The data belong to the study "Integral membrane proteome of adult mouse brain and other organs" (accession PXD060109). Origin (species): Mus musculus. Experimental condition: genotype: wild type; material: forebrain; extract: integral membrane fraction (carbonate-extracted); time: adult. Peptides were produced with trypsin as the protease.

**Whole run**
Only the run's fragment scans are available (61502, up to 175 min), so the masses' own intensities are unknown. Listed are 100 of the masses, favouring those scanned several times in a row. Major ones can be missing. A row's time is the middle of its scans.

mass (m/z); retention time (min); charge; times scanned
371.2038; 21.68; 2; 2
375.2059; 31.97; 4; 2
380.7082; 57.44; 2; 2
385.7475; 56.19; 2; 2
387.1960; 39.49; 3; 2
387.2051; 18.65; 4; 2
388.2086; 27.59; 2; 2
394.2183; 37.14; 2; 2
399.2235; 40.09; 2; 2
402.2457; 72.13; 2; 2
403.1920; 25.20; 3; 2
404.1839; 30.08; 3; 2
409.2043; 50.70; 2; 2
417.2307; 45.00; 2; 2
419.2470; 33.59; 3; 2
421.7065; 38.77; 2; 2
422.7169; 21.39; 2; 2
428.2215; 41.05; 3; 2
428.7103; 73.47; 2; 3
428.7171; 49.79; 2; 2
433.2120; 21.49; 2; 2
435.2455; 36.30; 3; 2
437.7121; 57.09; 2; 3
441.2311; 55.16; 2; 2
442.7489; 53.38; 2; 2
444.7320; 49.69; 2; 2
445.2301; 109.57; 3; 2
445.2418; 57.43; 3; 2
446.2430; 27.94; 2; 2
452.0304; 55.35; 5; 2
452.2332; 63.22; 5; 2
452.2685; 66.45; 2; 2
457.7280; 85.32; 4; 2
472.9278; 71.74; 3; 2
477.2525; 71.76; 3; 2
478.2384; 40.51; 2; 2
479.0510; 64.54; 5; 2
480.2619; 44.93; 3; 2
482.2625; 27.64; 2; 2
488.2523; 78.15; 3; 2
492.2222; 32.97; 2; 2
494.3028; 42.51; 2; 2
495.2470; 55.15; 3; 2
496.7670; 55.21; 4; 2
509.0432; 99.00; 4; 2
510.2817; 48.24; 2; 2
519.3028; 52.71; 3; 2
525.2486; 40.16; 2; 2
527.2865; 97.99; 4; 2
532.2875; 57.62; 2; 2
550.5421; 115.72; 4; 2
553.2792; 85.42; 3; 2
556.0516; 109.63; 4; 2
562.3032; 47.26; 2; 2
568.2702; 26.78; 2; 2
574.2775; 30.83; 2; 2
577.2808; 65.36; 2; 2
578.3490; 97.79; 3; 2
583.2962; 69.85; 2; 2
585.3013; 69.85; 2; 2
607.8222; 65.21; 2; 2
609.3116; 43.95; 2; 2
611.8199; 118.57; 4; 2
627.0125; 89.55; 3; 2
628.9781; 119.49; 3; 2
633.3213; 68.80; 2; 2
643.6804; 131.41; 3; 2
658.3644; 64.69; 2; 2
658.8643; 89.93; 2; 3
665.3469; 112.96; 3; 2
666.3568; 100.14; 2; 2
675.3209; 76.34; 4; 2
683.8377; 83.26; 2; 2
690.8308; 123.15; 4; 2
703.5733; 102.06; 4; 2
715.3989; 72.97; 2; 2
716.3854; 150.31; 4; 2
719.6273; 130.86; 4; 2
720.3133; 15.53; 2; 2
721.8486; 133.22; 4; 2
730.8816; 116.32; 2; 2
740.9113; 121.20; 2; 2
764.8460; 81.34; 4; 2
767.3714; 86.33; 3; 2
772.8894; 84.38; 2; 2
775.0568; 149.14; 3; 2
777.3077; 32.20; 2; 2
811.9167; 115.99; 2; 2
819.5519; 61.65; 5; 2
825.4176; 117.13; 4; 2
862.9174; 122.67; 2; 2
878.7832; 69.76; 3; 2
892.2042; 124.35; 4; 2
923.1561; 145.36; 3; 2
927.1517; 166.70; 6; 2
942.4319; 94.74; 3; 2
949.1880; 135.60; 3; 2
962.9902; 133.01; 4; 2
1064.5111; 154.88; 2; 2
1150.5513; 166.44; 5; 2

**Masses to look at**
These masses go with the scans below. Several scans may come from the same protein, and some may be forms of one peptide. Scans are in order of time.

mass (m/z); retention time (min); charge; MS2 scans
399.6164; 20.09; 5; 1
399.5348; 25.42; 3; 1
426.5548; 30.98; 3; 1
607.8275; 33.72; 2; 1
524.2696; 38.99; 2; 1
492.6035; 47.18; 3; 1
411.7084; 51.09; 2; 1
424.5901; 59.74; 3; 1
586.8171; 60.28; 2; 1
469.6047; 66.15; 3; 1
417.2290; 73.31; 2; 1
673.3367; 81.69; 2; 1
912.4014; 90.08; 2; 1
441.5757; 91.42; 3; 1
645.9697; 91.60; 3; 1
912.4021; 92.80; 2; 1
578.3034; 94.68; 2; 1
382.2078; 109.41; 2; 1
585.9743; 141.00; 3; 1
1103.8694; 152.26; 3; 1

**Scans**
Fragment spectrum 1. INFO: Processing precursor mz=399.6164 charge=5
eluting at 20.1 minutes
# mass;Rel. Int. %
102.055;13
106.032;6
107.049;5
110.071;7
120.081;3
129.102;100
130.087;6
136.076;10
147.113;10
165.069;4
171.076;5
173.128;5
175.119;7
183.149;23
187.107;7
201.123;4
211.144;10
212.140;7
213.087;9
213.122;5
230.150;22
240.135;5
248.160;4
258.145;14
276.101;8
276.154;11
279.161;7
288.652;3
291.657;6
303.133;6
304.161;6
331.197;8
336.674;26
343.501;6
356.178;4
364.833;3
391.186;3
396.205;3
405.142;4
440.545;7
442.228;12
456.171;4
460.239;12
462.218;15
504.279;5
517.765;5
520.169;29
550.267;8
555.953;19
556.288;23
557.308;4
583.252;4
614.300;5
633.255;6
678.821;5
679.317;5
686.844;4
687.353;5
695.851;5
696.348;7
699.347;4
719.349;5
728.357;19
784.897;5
Peaks accounted for:
y1	147.113
y2	276.154
y3	391.186
y5 2+	288.652
y10 2+	614.300
y11 2+	678.821
y12 2+	728.357
y13 2+	784.897
y14 3+	555.953
b2	201.123
y1-H2O	129.102
y1-NH3	130.087
y2-H2O	258.145
y12-H2O 2+	719.349
a2	173.128
immonium E	102.055
immonium H	110.071
y14 3+ M+1	556.288
y11 2+ M+1	679.317
Proposed peptide: VTKPIVEKHEQEGKDEK
Assignment confidence: secure

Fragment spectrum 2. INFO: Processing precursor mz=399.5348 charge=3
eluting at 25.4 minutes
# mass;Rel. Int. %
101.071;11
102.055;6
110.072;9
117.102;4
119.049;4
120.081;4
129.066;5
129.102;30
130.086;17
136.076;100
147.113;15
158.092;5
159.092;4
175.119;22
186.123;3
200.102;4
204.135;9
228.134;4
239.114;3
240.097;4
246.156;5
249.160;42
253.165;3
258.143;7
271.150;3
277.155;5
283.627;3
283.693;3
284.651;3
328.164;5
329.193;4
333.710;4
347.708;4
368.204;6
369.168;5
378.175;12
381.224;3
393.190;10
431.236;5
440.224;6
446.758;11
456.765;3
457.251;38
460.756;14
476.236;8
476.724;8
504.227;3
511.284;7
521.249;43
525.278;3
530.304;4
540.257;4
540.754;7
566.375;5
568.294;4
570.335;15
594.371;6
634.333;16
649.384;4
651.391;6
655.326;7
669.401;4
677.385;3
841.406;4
Peaks accounted for:
y1	175.119
y3	431.236
y4	568.294
y4 2+	284.651
y5	655.326
y5 2+	328.164
y6	841.406
b2	228.134
y1-NH3	158.092
y7-NH3 2+	476.724
y8-H2O 2+	540.257
y8-NH3 2+	540.754
immonium Q	101.071
immonium H	110.072
immonium W	159.092
Proposed peptide: VQQWSHQQR
Assignment confidence: secure

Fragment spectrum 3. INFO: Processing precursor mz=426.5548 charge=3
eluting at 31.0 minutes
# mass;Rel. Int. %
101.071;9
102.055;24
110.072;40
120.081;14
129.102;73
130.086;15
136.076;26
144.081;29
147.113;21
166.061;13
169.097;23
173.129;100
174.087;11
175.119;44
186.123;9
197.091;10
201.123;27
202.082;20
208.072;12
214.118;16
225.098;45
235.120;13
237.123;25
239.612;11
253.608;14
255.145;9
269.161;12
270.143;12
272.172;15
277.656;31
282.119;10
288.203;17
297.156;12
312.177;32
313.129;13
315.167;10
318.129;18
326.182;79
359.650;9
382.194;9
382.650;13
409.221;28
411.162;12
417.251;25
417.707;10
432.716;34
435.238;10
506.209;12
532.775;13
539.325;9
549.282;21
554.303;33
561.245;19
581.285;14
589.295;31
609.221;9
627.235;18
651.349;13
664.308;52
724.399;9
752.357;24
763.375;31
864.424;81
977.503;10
Peaks accounted for:
y1	147.113
y3	435.238
y4	549.282
y5	664.308
y6	763.375
y6 2+	382.194
y7	864.424
y7 2+	432.716
y8	977.503
y9 2+	532.775
b2	214.118
y1-H2O	129.102
y1-NH3	130.086
y10-NH3 2+	581.285
b2-NH3	197.091
a2	186.123
int NSI-H2O	297.156
int NSI	315.167
Proposed peptide: VNSITVDNC(+57.02)KK
Assignment confidence: secure

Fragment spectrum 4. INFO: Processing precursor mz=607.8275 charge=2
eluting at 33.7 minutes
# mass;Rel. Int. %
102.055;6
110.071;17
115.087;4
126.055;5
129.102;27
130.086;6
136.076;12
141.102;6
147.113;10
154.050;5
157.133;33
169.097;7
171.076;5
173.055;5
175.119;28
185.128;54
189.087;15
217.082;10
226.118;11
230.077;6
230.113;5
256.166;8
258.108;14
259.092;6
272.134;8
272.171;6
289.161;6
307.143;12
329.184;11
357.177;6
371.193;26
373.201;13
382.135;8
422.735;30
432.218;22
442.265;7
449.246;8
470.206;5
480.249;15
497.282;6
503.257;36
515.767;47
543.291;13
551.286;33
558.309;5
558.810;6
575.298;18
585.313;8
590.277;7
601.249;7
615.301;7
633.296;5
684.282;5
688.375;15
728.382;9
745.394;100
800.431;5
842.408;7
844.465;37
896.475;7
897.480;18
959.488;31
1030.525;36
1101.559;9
Peaks accounted for:
y1	175.119
y4	432.218
y5	503.257
y6	688.375
y7	745.394
y7 2+	373.201
y8	844.465
y8 2+	422.735
y9	959.488
y9 2+	480.249
y10	1030.525
y10 2+	515.767
y11	1101.559
y11 2+	551.286
b2	185.128
b3	256.166
b4	371.193
a2	157.133
int AAD	258.108
int AADV	357.177
immonium E	102.055
Proposed peptide: LAADVGK(+57.02)AGAER
Assignment confidence: favoured

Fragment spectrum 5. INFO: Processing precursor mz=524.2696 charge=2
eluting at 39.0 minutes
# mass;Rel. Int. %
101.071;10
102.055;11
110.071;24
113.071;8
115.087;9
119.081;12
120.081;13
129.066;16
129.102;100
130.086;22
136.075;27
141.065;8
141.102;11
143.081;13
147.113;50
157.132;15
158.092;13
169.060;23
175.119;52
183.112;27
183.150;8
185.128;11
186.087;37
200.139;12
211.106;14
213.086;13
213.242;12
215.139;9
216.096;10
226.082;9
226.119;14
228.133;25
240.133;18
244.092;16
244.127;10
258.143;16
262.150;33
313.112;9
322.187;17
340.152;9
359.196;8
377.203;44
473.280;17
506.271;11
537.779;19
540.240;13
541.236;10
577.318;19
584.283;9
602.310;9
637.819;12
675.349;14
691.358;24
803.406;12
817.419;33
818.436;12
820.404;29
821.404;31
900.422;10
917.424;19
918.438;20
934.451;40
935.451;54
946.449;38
Peaks accounted for:
y1	147.113
y3	377.203
y5	577.318
y6	691.358
y7	820.404
y8	934.451
b2	228.133
y1-H2O	129.102
y1-NH3	130.086
y2-H2O	258.143
y3-H2O	359.196
y8-NH3	917.424
b2-NH3	211.106
b3-NH3	340.152
b5-H2O	540.240
a2	200.139
immonium E	102.055
Proposed peptide: INENSITEK
Assignment confidence: secure

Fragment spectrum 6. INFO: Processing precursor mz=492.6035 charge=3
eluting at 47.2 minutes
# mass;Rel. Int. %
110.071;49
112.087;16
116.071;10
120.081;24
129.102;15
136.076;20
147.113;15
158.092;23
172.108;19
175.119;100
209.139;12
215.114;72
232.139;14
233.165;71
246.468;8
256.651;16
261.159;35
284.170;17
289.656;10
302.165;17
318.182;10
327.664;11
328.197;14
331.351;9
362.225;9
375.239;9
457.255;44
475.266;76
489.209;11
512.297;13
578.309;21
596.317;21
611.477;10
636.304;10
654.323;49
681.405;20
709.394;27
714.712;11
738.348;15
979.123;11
Peaks accounted for: no ion series assigned
Proposed peptide: not identified

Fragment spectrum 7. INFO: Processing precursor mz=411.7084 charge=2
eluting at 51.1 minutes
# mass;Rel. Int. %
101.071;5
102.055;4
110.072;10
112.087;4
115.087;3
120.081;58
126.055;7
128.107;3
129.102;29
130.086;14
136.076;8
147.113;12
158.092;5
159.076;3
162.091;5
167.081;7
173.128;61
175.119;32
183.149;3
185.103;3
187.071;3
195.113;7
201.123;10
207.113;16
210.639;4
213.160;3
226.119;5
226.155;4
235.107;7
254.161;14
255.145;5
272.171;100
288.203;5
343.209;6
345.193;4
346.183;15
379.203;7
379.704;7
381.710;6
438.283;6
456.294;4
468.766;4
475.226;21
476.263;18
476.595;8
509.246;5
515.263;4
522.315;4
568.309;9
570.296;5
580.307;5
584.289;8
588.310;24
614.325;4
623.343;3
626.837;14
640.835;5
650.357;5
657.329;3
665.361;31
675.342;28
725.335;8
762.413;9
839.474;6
Peaks accounted for:
y1	175.119
y3	346.183
y4	475.226
y5	588.310
y6	675.342
b2	235.107
y1-NH3	158.092
y5-H2O	570.296
y6-H2O	657.329
a2	207.113
immonium E	102.055
immonium R-NH3	112.087
immonium F	120.081
Proposed peptide: FSIEGNR
Assignment confidence: secure

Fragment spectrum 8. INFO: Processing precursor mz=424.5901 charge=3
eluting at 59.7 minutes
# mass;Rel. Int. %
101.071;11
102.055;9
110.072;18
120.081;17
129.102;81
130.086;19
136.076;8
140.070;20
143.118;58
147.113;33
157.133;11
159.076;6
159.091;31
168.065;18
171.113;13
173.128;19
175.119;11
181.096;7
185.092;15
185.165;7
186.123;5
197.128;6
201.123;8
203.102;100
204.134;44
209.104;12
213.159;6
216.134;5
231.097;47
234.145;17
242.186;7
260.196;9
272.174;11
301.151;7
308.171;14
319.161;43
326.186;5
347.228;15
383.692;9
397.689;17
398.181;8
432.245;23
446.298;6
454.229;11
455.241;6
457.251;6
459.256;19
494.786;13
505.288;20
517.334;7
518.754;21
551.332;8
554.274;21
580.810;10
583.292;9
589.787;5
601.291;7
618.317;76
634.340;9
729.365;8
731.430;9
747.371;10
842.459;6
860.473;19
Peaks accounted for:
y1	147.113
y2	260.196
y7	731.430
y8	860.473
y9 2+	494.786
y10 2+	551.332
b2	171.113
b9 2+	457.251
y1-H2O	129.102
y1-NH3	130.086
y2-H2O	242.186
y8-H2O	842.459
a2	143.118
immonium E	102.055
Proposed peptide: AVLKEGTDVVIK
Assignment confidence: secure

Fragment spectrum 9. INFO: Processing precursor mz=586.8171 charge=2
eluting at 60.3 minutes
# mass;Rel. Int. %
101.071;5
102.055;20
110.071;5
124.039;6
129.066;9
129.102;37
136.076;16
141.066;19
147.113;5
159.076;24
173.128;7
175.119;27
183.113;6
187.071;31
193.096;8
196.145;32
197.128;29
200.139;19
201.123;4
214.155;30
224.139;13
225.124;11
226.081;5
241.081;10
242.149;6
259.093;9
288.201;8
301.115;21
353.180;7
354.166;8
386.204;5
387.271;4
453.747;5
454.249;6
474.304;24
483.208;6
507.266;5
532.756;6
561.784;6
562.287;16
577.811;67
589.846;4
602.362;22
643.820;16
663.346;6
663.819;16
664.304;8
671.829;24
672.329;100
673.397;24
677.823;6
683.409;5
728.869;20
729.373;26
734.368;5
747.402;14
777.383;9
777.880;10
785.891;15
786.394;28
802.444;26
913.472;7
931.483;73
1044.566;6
Peaks accounted for:
y1	175.119
y2	288.201
y3	387.271
y4	474.304
y5	602.362
y6	673.397
y7	802.444
y8	931.483
y9	1044.566
b2	242.149
y8-H2O	913.472
b2-H2O	224.139
b2-NH3	225.124
b3-H2O	353.180
b3-NH3	354.166
b4-NH3	483.208
a1	101.071
a2	214.155
p-H2O 2+	577.811
int AQSV	386.204
immonium E	102.055
Proposed peptide: QIEEAQSVLR
Assignment confidence: secure

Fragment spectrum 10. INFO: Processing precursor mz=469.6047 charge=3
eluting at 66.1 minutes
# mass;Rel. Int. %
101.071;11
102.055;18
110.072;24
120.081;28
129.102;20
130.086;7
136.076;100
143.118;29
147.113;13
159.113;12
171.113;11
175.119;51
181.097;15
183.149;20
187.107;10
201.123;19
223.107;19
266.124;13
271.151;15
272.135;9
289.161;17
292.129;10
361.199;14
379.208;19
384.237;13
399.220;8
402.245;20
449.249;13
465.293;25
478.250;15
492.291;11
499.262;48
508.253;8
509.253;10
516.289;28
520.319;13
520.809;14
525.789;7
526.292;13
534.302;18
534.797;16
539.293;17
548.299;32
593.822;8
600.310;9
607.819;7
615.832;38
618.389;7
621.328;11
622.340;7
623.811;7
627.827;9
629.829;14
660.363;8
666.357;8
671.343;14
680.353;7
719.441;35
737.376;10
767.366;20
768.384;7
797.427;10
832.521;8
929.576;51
Peaks accounted for:
y1	175.119
y5	618.389
y6	719.441
y7	832.521
y8	929.576
y8 2+	465.293
b2	187.107
y9-H2O 2+	520.319
y9-NH3 2+	520.809
b6-NH3	671.343
a2	159.113
immonium Q	101.071
immonium Y	136.076
Proposed peptide: VSYQPITTTLKR
Assignment confidence: secure

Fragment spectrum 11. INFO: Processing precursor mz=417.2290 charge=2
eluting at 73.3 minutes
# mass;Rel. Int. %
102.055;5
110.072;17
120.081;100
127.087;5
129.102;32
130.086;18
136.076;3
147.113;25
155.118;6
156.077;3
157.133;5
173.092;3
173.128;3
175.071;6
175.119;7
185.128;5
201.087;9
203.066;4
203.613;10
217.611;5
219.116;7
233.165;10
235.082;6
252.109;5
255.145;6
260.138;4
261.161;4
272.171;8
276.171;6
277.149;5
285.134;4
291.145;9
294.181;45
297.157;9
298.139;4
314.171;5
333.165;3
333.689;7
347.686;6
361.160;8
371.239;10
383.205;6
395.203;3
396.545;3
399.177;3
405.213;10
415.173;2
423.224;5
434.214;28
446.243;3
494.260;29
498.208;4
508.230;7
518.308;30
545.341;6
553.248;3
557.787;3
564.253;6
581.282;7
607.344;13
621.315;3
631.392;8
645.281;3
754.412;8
Peaks accounted for:
y1	175.119
y2	272.171
y3	371.239
y4	518.308
y5	631.392
b2	203.066
y2-NH3	255.145
b3-H2O	298.139
a2	175.071
immonium F	120.081
Proposed peptide: DSLFVPR
Assignment confidence: secure
Looks chimeric with: M(+15.99)VNHFIAEFK (3+, m/z 417.88): y1 147.113, y2 294.181, y3 423.224, y4 494.260, y5 607.344, b5 645.281, y6 754.412

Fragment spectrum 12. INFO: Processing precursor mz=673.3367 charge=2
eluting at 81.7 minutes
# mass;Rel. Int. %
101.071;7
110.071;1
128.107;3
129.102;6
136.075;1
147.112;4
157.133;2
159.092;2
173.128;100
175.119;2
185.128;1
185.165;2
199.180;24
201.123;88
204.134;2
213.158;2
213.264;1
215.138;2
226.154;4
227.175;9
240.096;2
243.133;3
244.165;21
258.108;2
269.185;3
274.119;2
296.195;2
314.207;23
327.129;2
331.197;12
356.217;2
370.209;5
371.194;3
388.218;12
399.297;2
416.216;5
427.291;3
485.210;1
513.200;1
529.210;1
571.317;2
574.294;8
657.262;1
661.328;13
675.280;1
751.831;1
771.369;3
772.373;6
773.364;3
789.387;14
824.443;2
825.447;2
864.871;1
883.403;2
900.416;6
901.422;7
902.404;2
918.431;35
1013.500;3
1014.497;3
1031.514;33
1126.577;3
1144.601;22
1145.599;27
Peaks accounted for: no ion series assigned
Proposed peptide: not identified
A peptide near this m/z would explain some peaks: TVIIEQSWGSPK (2+, m/z 672.86): y1 147.112, b2 201.123, y2 244.165, b3 314.207, y3 331.197, y4 388.218, b4 427.291, y5 574.294, y6 661.328, y7 789.387, y8 918.431, y9 1031.514, y10 1144.601

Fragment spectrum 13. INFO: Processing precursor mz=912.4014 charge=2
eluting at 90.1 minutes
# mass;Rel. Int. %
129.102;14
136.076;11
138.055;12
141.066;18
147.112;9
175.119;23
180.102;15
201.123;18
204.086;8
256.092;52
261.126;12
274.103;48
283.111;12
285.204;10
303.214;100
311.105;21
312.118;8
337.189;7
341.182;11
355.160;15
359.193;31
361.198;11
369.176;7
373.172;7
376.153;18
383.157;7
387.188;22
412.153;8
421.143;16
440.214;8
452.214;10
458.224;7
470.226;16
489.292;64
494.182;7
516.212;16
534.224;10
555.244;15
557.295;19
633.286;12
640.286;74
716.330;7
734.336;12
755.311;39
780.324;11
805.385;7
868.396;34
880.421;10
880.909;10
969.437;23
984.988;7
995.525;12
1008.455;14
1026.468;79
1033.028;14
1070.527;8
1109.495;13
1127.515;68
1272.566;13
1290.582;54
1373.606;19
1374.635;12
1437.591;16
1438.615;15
Peaks accounted for:
y1	147.112
y2	303.214
y3	489.292
y4	640.286
y5	755.311
y6	868.396
y7	969.437
y8	1026.468
y9	1127.515
y10	1290.582
b3	274.103
b4	387.188
b5	534.224
y1-H2O	129.102
y2-H2O	285.204
y8-H2O	1008.455
y9-H2O	1109.495
y10-H2O	1272.566
y11-CH4SO	1373.606
b2-H2O	141.066
b3-H2O	256.092
b4-H2O	369.176
b5-CH4SO	470.226
b5-H2O	516.212
b6-CH4SO	633.286
b7-CH4SO	734.336
b7-H2O	780.324
a4	359.193
int IM(+15.99)	261.126
int M(+15.99)Y-CO	283.111
int M(+15.99)Y	311.105
int DIM(+15.99)	376.153
int M(+15.99)YT	412.153
int C(+47.98)WR	494.182
immonium Y	136.076
Proposed peptide: GTDIM(+15.99)YTGTLDC(+47.98)WRK
Assignment confidence: probable

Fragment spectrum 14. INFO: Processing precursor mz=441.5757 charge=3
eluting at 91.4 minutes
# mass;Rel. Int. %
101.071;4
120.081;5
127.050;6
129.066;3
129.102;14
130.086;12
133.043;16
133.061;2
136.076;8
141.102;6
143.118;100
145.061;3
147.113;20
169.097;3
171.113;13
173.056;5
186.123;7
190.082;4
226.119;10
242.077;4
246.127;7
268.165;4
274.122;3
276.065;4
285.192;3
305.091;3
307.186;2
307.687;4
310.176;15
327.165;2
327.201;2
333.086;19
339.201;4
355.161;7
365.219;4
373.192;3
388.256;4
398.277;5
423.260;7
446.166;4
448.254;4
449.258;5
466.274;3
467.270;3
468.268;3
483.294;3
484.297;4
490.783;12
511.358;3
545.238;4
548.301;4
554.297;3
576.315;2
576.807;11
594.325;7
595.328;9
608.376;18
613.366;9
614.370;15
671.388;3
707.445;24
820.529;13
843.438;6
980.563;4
Peaks accounted for:
y1	147.113
y2	310.176
y3	423.260
y4	608.376
y5	707.445
y6	820.529
y7	980.563
y7 2+	490.783
y8 2+	548.301
y9 2+	576.807
b2	171.113
y1-H2O	129.102
y1-NH3	130.086
a2	143.118
int GD-CO	145.061
int GD	173.056
int C(+57.02)L-CO	246.127
int C(+57.02)L	274.122
int DC(+57.02)	276.065
int VK(+57.02)	285.192
int GDC(+57.02)	333.086
int C(+57.02)LV	373.192
int LVK(+57.02)	398.277
int LVK(+57.02)I	511.358
immonium C(cam)	133.043
immonium Y	136.076
Proposed peptide: GLGDC(+57.02)LVK(+57.02)IYK
Assignment confidence: favoured

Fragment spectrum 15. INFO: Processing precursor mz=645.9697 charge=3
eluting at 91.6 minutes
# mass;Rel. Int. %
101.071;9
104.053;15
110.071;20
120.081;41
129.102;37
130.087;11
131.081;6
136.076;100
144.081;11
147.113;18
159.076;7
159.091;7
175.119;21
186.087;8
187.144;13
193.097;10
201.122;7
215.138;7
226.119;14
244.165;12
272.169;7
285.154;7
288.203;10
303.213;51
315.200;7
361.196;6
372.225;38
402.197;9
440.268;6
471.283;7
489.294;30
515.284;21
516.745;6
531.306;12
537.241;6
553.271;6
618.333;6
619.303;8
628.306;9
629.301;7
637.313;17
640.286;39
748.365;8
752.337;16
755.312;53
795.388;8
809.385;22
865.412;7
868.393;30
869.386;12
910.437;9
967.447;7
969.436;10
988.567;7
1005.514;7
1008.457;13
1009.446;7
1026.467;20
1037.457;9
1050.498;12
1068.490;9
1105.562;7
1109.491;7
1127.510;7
Relative to scan 13, this peptide measures about 112.10 Da heavier. Recurring here: that scan's y2, y3, y4, y5, y6, y7, y8 and y9.
Peaks accounted for:
y1	147.113
y2	303.213
y3	489.294
y4	640.286
y5	755.312
y6	868.393
y7	969.436
y8	1026.467
y9	1127.510
b4	402.197
b5	515.284
b7	809.385
b8	910.437
b9	967.447
b10	1068.490
y1-H2O	129.102
y1-NH3	130.087
y3-H2O	471.283
y8-H2O	1008.457
y8-NH3	1009.446
y9-H2O	1109.491
b6-H2O	628.306
b6-NH3	629.301
b10-H2O	1050.498
int GT-CO	131.081
int GT	159.076
int TL-CO	187.144
int TL	215.138
immonium M	104.053
immonium Y	136.076
immonium W	159.091
Proposed peptide: KGTDIMYTGTLDC(+47.98)WRK
Assignment confidence: probable

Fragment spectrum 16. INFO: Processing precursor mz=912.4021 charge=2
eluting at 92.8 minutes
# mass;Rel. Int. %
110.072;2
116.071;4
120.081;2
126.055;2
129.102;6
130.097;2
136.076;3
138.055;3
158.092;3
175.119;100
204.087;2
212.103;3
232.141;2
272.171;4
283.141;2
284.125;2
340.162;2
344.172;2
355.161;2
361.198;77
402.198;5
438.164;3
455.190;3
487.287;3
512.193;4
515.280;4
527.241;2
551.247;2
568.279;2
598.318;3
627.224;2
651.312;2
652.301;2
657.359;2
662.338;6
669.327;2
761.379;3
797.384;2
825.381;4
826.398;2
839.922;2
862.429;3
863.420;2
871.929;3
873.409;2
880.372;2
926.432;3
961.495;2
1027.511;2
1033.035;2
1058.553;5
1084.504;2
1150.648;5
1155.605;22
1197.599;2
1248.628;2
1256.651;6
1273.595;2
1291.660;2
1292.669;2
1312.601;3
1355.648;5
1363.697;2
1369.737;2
Peaks accounted for:
y1	175.119
y2	361.198
y3	512.193
y4	627.224
b4	402.198
b5	515.280
b7	825.381
b8	926.432
b10	1084.504
b11	1197.599
b12	1312.601
y1-NH3	158.092
y2-NH3	344.172
y7-H2O	880.372
b6-CH4SO	598.318
b7-CH4SO	761.379
b8-CH4SO	862.429
a5	487.287
a7	797.384
immonium Y	136.076
Proposed peptide: KGTDIM(+15.99)YTGTLDC(+47.98)WR
Assignment confidence: probable

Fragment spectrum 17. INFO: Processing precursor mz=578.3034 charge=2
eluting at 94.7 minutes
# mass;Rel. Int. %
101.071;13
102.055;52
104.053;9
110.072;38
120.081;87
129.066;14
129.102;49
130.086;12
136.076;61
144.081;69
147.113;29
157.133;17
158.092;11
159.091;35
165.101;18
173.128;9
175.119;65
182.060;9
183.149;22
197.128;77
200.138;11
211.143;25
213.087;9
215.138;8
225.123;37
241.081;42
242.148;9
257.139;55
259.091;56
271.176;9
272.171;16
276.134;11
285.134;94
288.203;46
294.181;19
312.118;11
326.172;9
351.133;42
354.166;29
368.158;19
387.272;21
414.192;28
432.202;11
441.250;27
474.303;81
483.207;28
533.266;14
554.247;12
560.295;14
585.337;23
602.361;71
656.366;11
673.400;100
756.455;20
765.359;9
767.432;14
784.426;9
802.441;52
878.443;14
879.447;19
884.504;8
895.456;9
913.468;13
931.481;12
Relative to scan 9, this peptide measures about 17.03 Da lighter. Shared peaks include that scan's y1, y2, y3, y4, y5, y6, y7 and y8. Shifted by that mass: that scan's b2 to 225.123.
Peaks accounted for:
y1	175.119
y2	288.203
y3	387.272
y4	474.303
y5	602.361
y6	673.400
y7	802.441
y8	931.481
b2	225.123
b3	354.166
b4	483.207
b5	554.247
y1-NH3	158.092
y2-NH3	271.176
y5-NH3	585.337
y6-NH3	656.366
y7-H2O	784.426
y8-H2O	913.468
a2	197.128
a3	326.172
immonium Q	101.071
immonium E	102.055
Proposed peptide: (-17.03)-QIEEAQSVLR
Assignment confidence: secure

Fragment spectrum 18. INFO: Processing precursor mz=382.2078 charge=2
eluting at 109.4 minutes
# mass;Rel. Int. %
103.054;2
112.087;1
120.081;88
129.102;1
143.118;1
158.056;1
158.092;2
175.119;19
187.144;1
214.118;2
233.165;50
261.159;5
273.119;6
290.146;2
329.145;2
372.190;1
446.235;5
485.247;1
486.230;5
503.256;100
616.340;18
Peaks accounted for: no ion series assigned
Proposed peptide: none found

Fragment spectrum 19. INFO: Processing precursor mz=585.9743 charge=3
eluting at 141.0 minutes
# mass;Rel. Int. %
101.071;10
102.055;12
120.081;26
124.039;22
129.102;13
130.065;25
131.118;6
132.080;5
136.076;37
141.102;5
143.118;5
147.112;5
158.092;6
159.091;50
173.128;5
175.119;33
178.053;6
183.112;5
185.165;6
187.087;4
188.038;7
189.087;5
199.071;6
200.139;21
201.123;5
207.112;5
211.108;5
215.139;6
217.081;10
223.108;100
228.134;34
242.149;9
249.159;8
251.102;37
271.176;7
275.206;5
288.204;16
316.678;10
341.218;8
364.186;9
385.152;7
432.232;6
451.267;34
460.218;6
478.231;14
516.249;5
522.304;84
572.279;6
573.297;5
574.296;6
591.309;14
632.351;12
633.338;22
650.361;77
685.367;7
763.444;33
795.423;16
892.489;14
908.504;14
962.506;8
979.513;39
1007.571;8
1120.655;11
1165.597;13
Peaks accounted for:
y1	175.119
y2	288.204
y3	451.267
y4	522.304
y5	650.361
y6	763.444
y7	892.489
y8	979.513
y9	1165.597
b2	251.102
b3	364.186
b4	478.231
b5	591.309
y1-NH3	158.092
y2-NH3	271.176
y5-NH3	633.338
b4-H2O	460.218
b5-H2O	573.297
a2	223.108
int SE-CO	189.087
int SE-H2O	199.071
int LN-CO	200.139
int SE	217.081
int LN	228.134
int LQ	242.149
int LNI	341.218
immonium Q	101.071
immonium E	102.055
immonium Y	136.076
immonium W	159.091
Proposed peptide: SYLNIWSELQAYIR
Assignment confidence: secure

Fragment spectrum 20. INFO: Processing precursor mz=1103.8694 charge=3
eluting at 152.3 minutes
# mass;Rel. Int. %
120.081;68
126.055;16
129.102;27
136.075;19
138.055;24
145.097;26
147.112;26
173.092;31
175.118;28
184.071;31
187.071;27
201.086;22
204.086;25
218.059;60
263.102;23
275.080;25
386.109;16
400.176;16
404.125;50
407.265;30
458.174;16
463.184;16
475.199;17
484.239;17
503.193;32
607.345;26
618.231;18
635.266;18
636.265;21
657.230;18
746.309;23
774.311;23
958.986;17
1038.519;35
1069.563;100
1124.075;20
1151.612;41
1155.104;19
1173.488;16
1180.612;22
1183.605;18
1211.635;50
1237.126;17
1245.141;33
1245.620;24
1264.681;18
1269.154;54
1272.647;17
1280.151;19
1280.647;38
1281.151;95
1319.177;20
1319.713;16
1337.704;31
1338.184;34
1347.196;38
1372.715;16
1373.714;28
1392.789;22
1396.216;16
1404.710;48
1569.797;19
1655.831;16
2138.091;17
Peaks accounted for:
y1	147.112
y3	407.265
y5	607.345
y9	1038.519
y10	1151.612
y11	1264.681
y12	1392.789
y19 2+	1069.563
y23 2+	1211.635
y24 2+	1269.154
y26 2+	1347.196
b2	218.059
b3	275.080
b4	404.125
b5	503.193
y1-H2O	129.102
y26-H2O 2+	1338.184
b4-H2O	386.109
b7-NH3	657.230
a5	475.199
int EA-CO	173.092
int GE	187.071
int EA	201.086
int FD	263.102
int EAFD	463.184
int PSVEA	484.239
immonium F	120.081
Proposed peptide: GC(+57.02)GEVNGVN(+0.98)GGVAPSVEAFDKLINSMVAEFLK
Assignment confidence: probable

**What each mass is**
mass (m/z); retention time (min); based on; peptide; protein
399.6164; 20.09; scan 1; VTKPIVEKHEQEGKDEK; Scn1a
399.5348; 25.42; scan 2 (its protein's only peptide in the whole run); VQQWSHQQR; Bcr (rests on one peptide)
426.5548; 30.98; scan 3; VNSITVDNC(+57.02)KK; Cap2
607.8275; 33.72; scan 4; LAADVGK(+57.02)AGAER (uncertain); Slc25a5, if the peptide is right
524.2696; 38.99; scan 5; INENSITEK; Scn1a
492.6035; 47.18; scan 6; unassigned; -
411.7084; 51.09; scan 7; FSIEGNR; Scn1a
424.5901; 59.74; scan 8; AVLKEGTDVVIK; Iars2
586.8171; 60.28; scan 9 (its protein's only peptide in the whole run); QIEEAQSVLR; Slc22a17 (rests on one peptide)
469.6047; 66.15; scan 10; VSYQPITTTLKR; Scn1a
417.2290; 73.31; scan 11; DSLFVPR; Scn1a
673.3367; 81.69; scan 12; unassigned; -
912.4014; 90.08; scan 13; GTDIM(+15.99)YTGTLDC(+47.98)WRK; Slc25a5
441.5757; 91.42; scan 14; GLGDC(+57.02)LVK(+57.02)IYK (uncertain); Slc25a5, if the peptide is right
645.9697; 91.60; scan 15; KGTDIMYTGTLDC(+47.98)WRK; Slc25a5
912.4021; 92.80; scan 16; KGTDIM(+15.99)YTGTLDC(+47.98)WR; Slc25a5
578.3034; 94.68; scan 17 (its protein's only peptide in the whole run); (-17.03)-QIEEAQSVLR; Slc22a17 (rests on one peptide)
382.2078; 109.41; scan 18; unassigned; -
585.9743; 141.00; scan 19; SYLNIWSELQAYIR; Cap2
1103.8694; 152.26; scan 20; GC(+57.02)GEVNGVN(+0.98)GGVAPSVEAFDKLINSMVAEFLK; Cap2

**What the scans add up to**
- Scans 1, 5, 7, 10 and 11: 5 peptides of Sodium channel protein type 1 subunit alpha (Scn1a, A2APX8). These scans cover residues 536-542, 606-612, 1901-1912, 1964-1972 and 1989-2005 of its 2009 residues.
- Scans 3, 19 and 20: 3 peptides of Adenylyl cyclase-associated protein 2 (Cap2, Q9CYT6). These scans cover residues 31-62, 187-200 and 369-379 of its 476 residues.
- Scans 13, 15 and 16: 3 peptides of ADP/ATP translocase 2 (Slc25a5, P51881). These scans cover residues 245-260 of its 298 residues. Scans 4 and 14 may belong here too.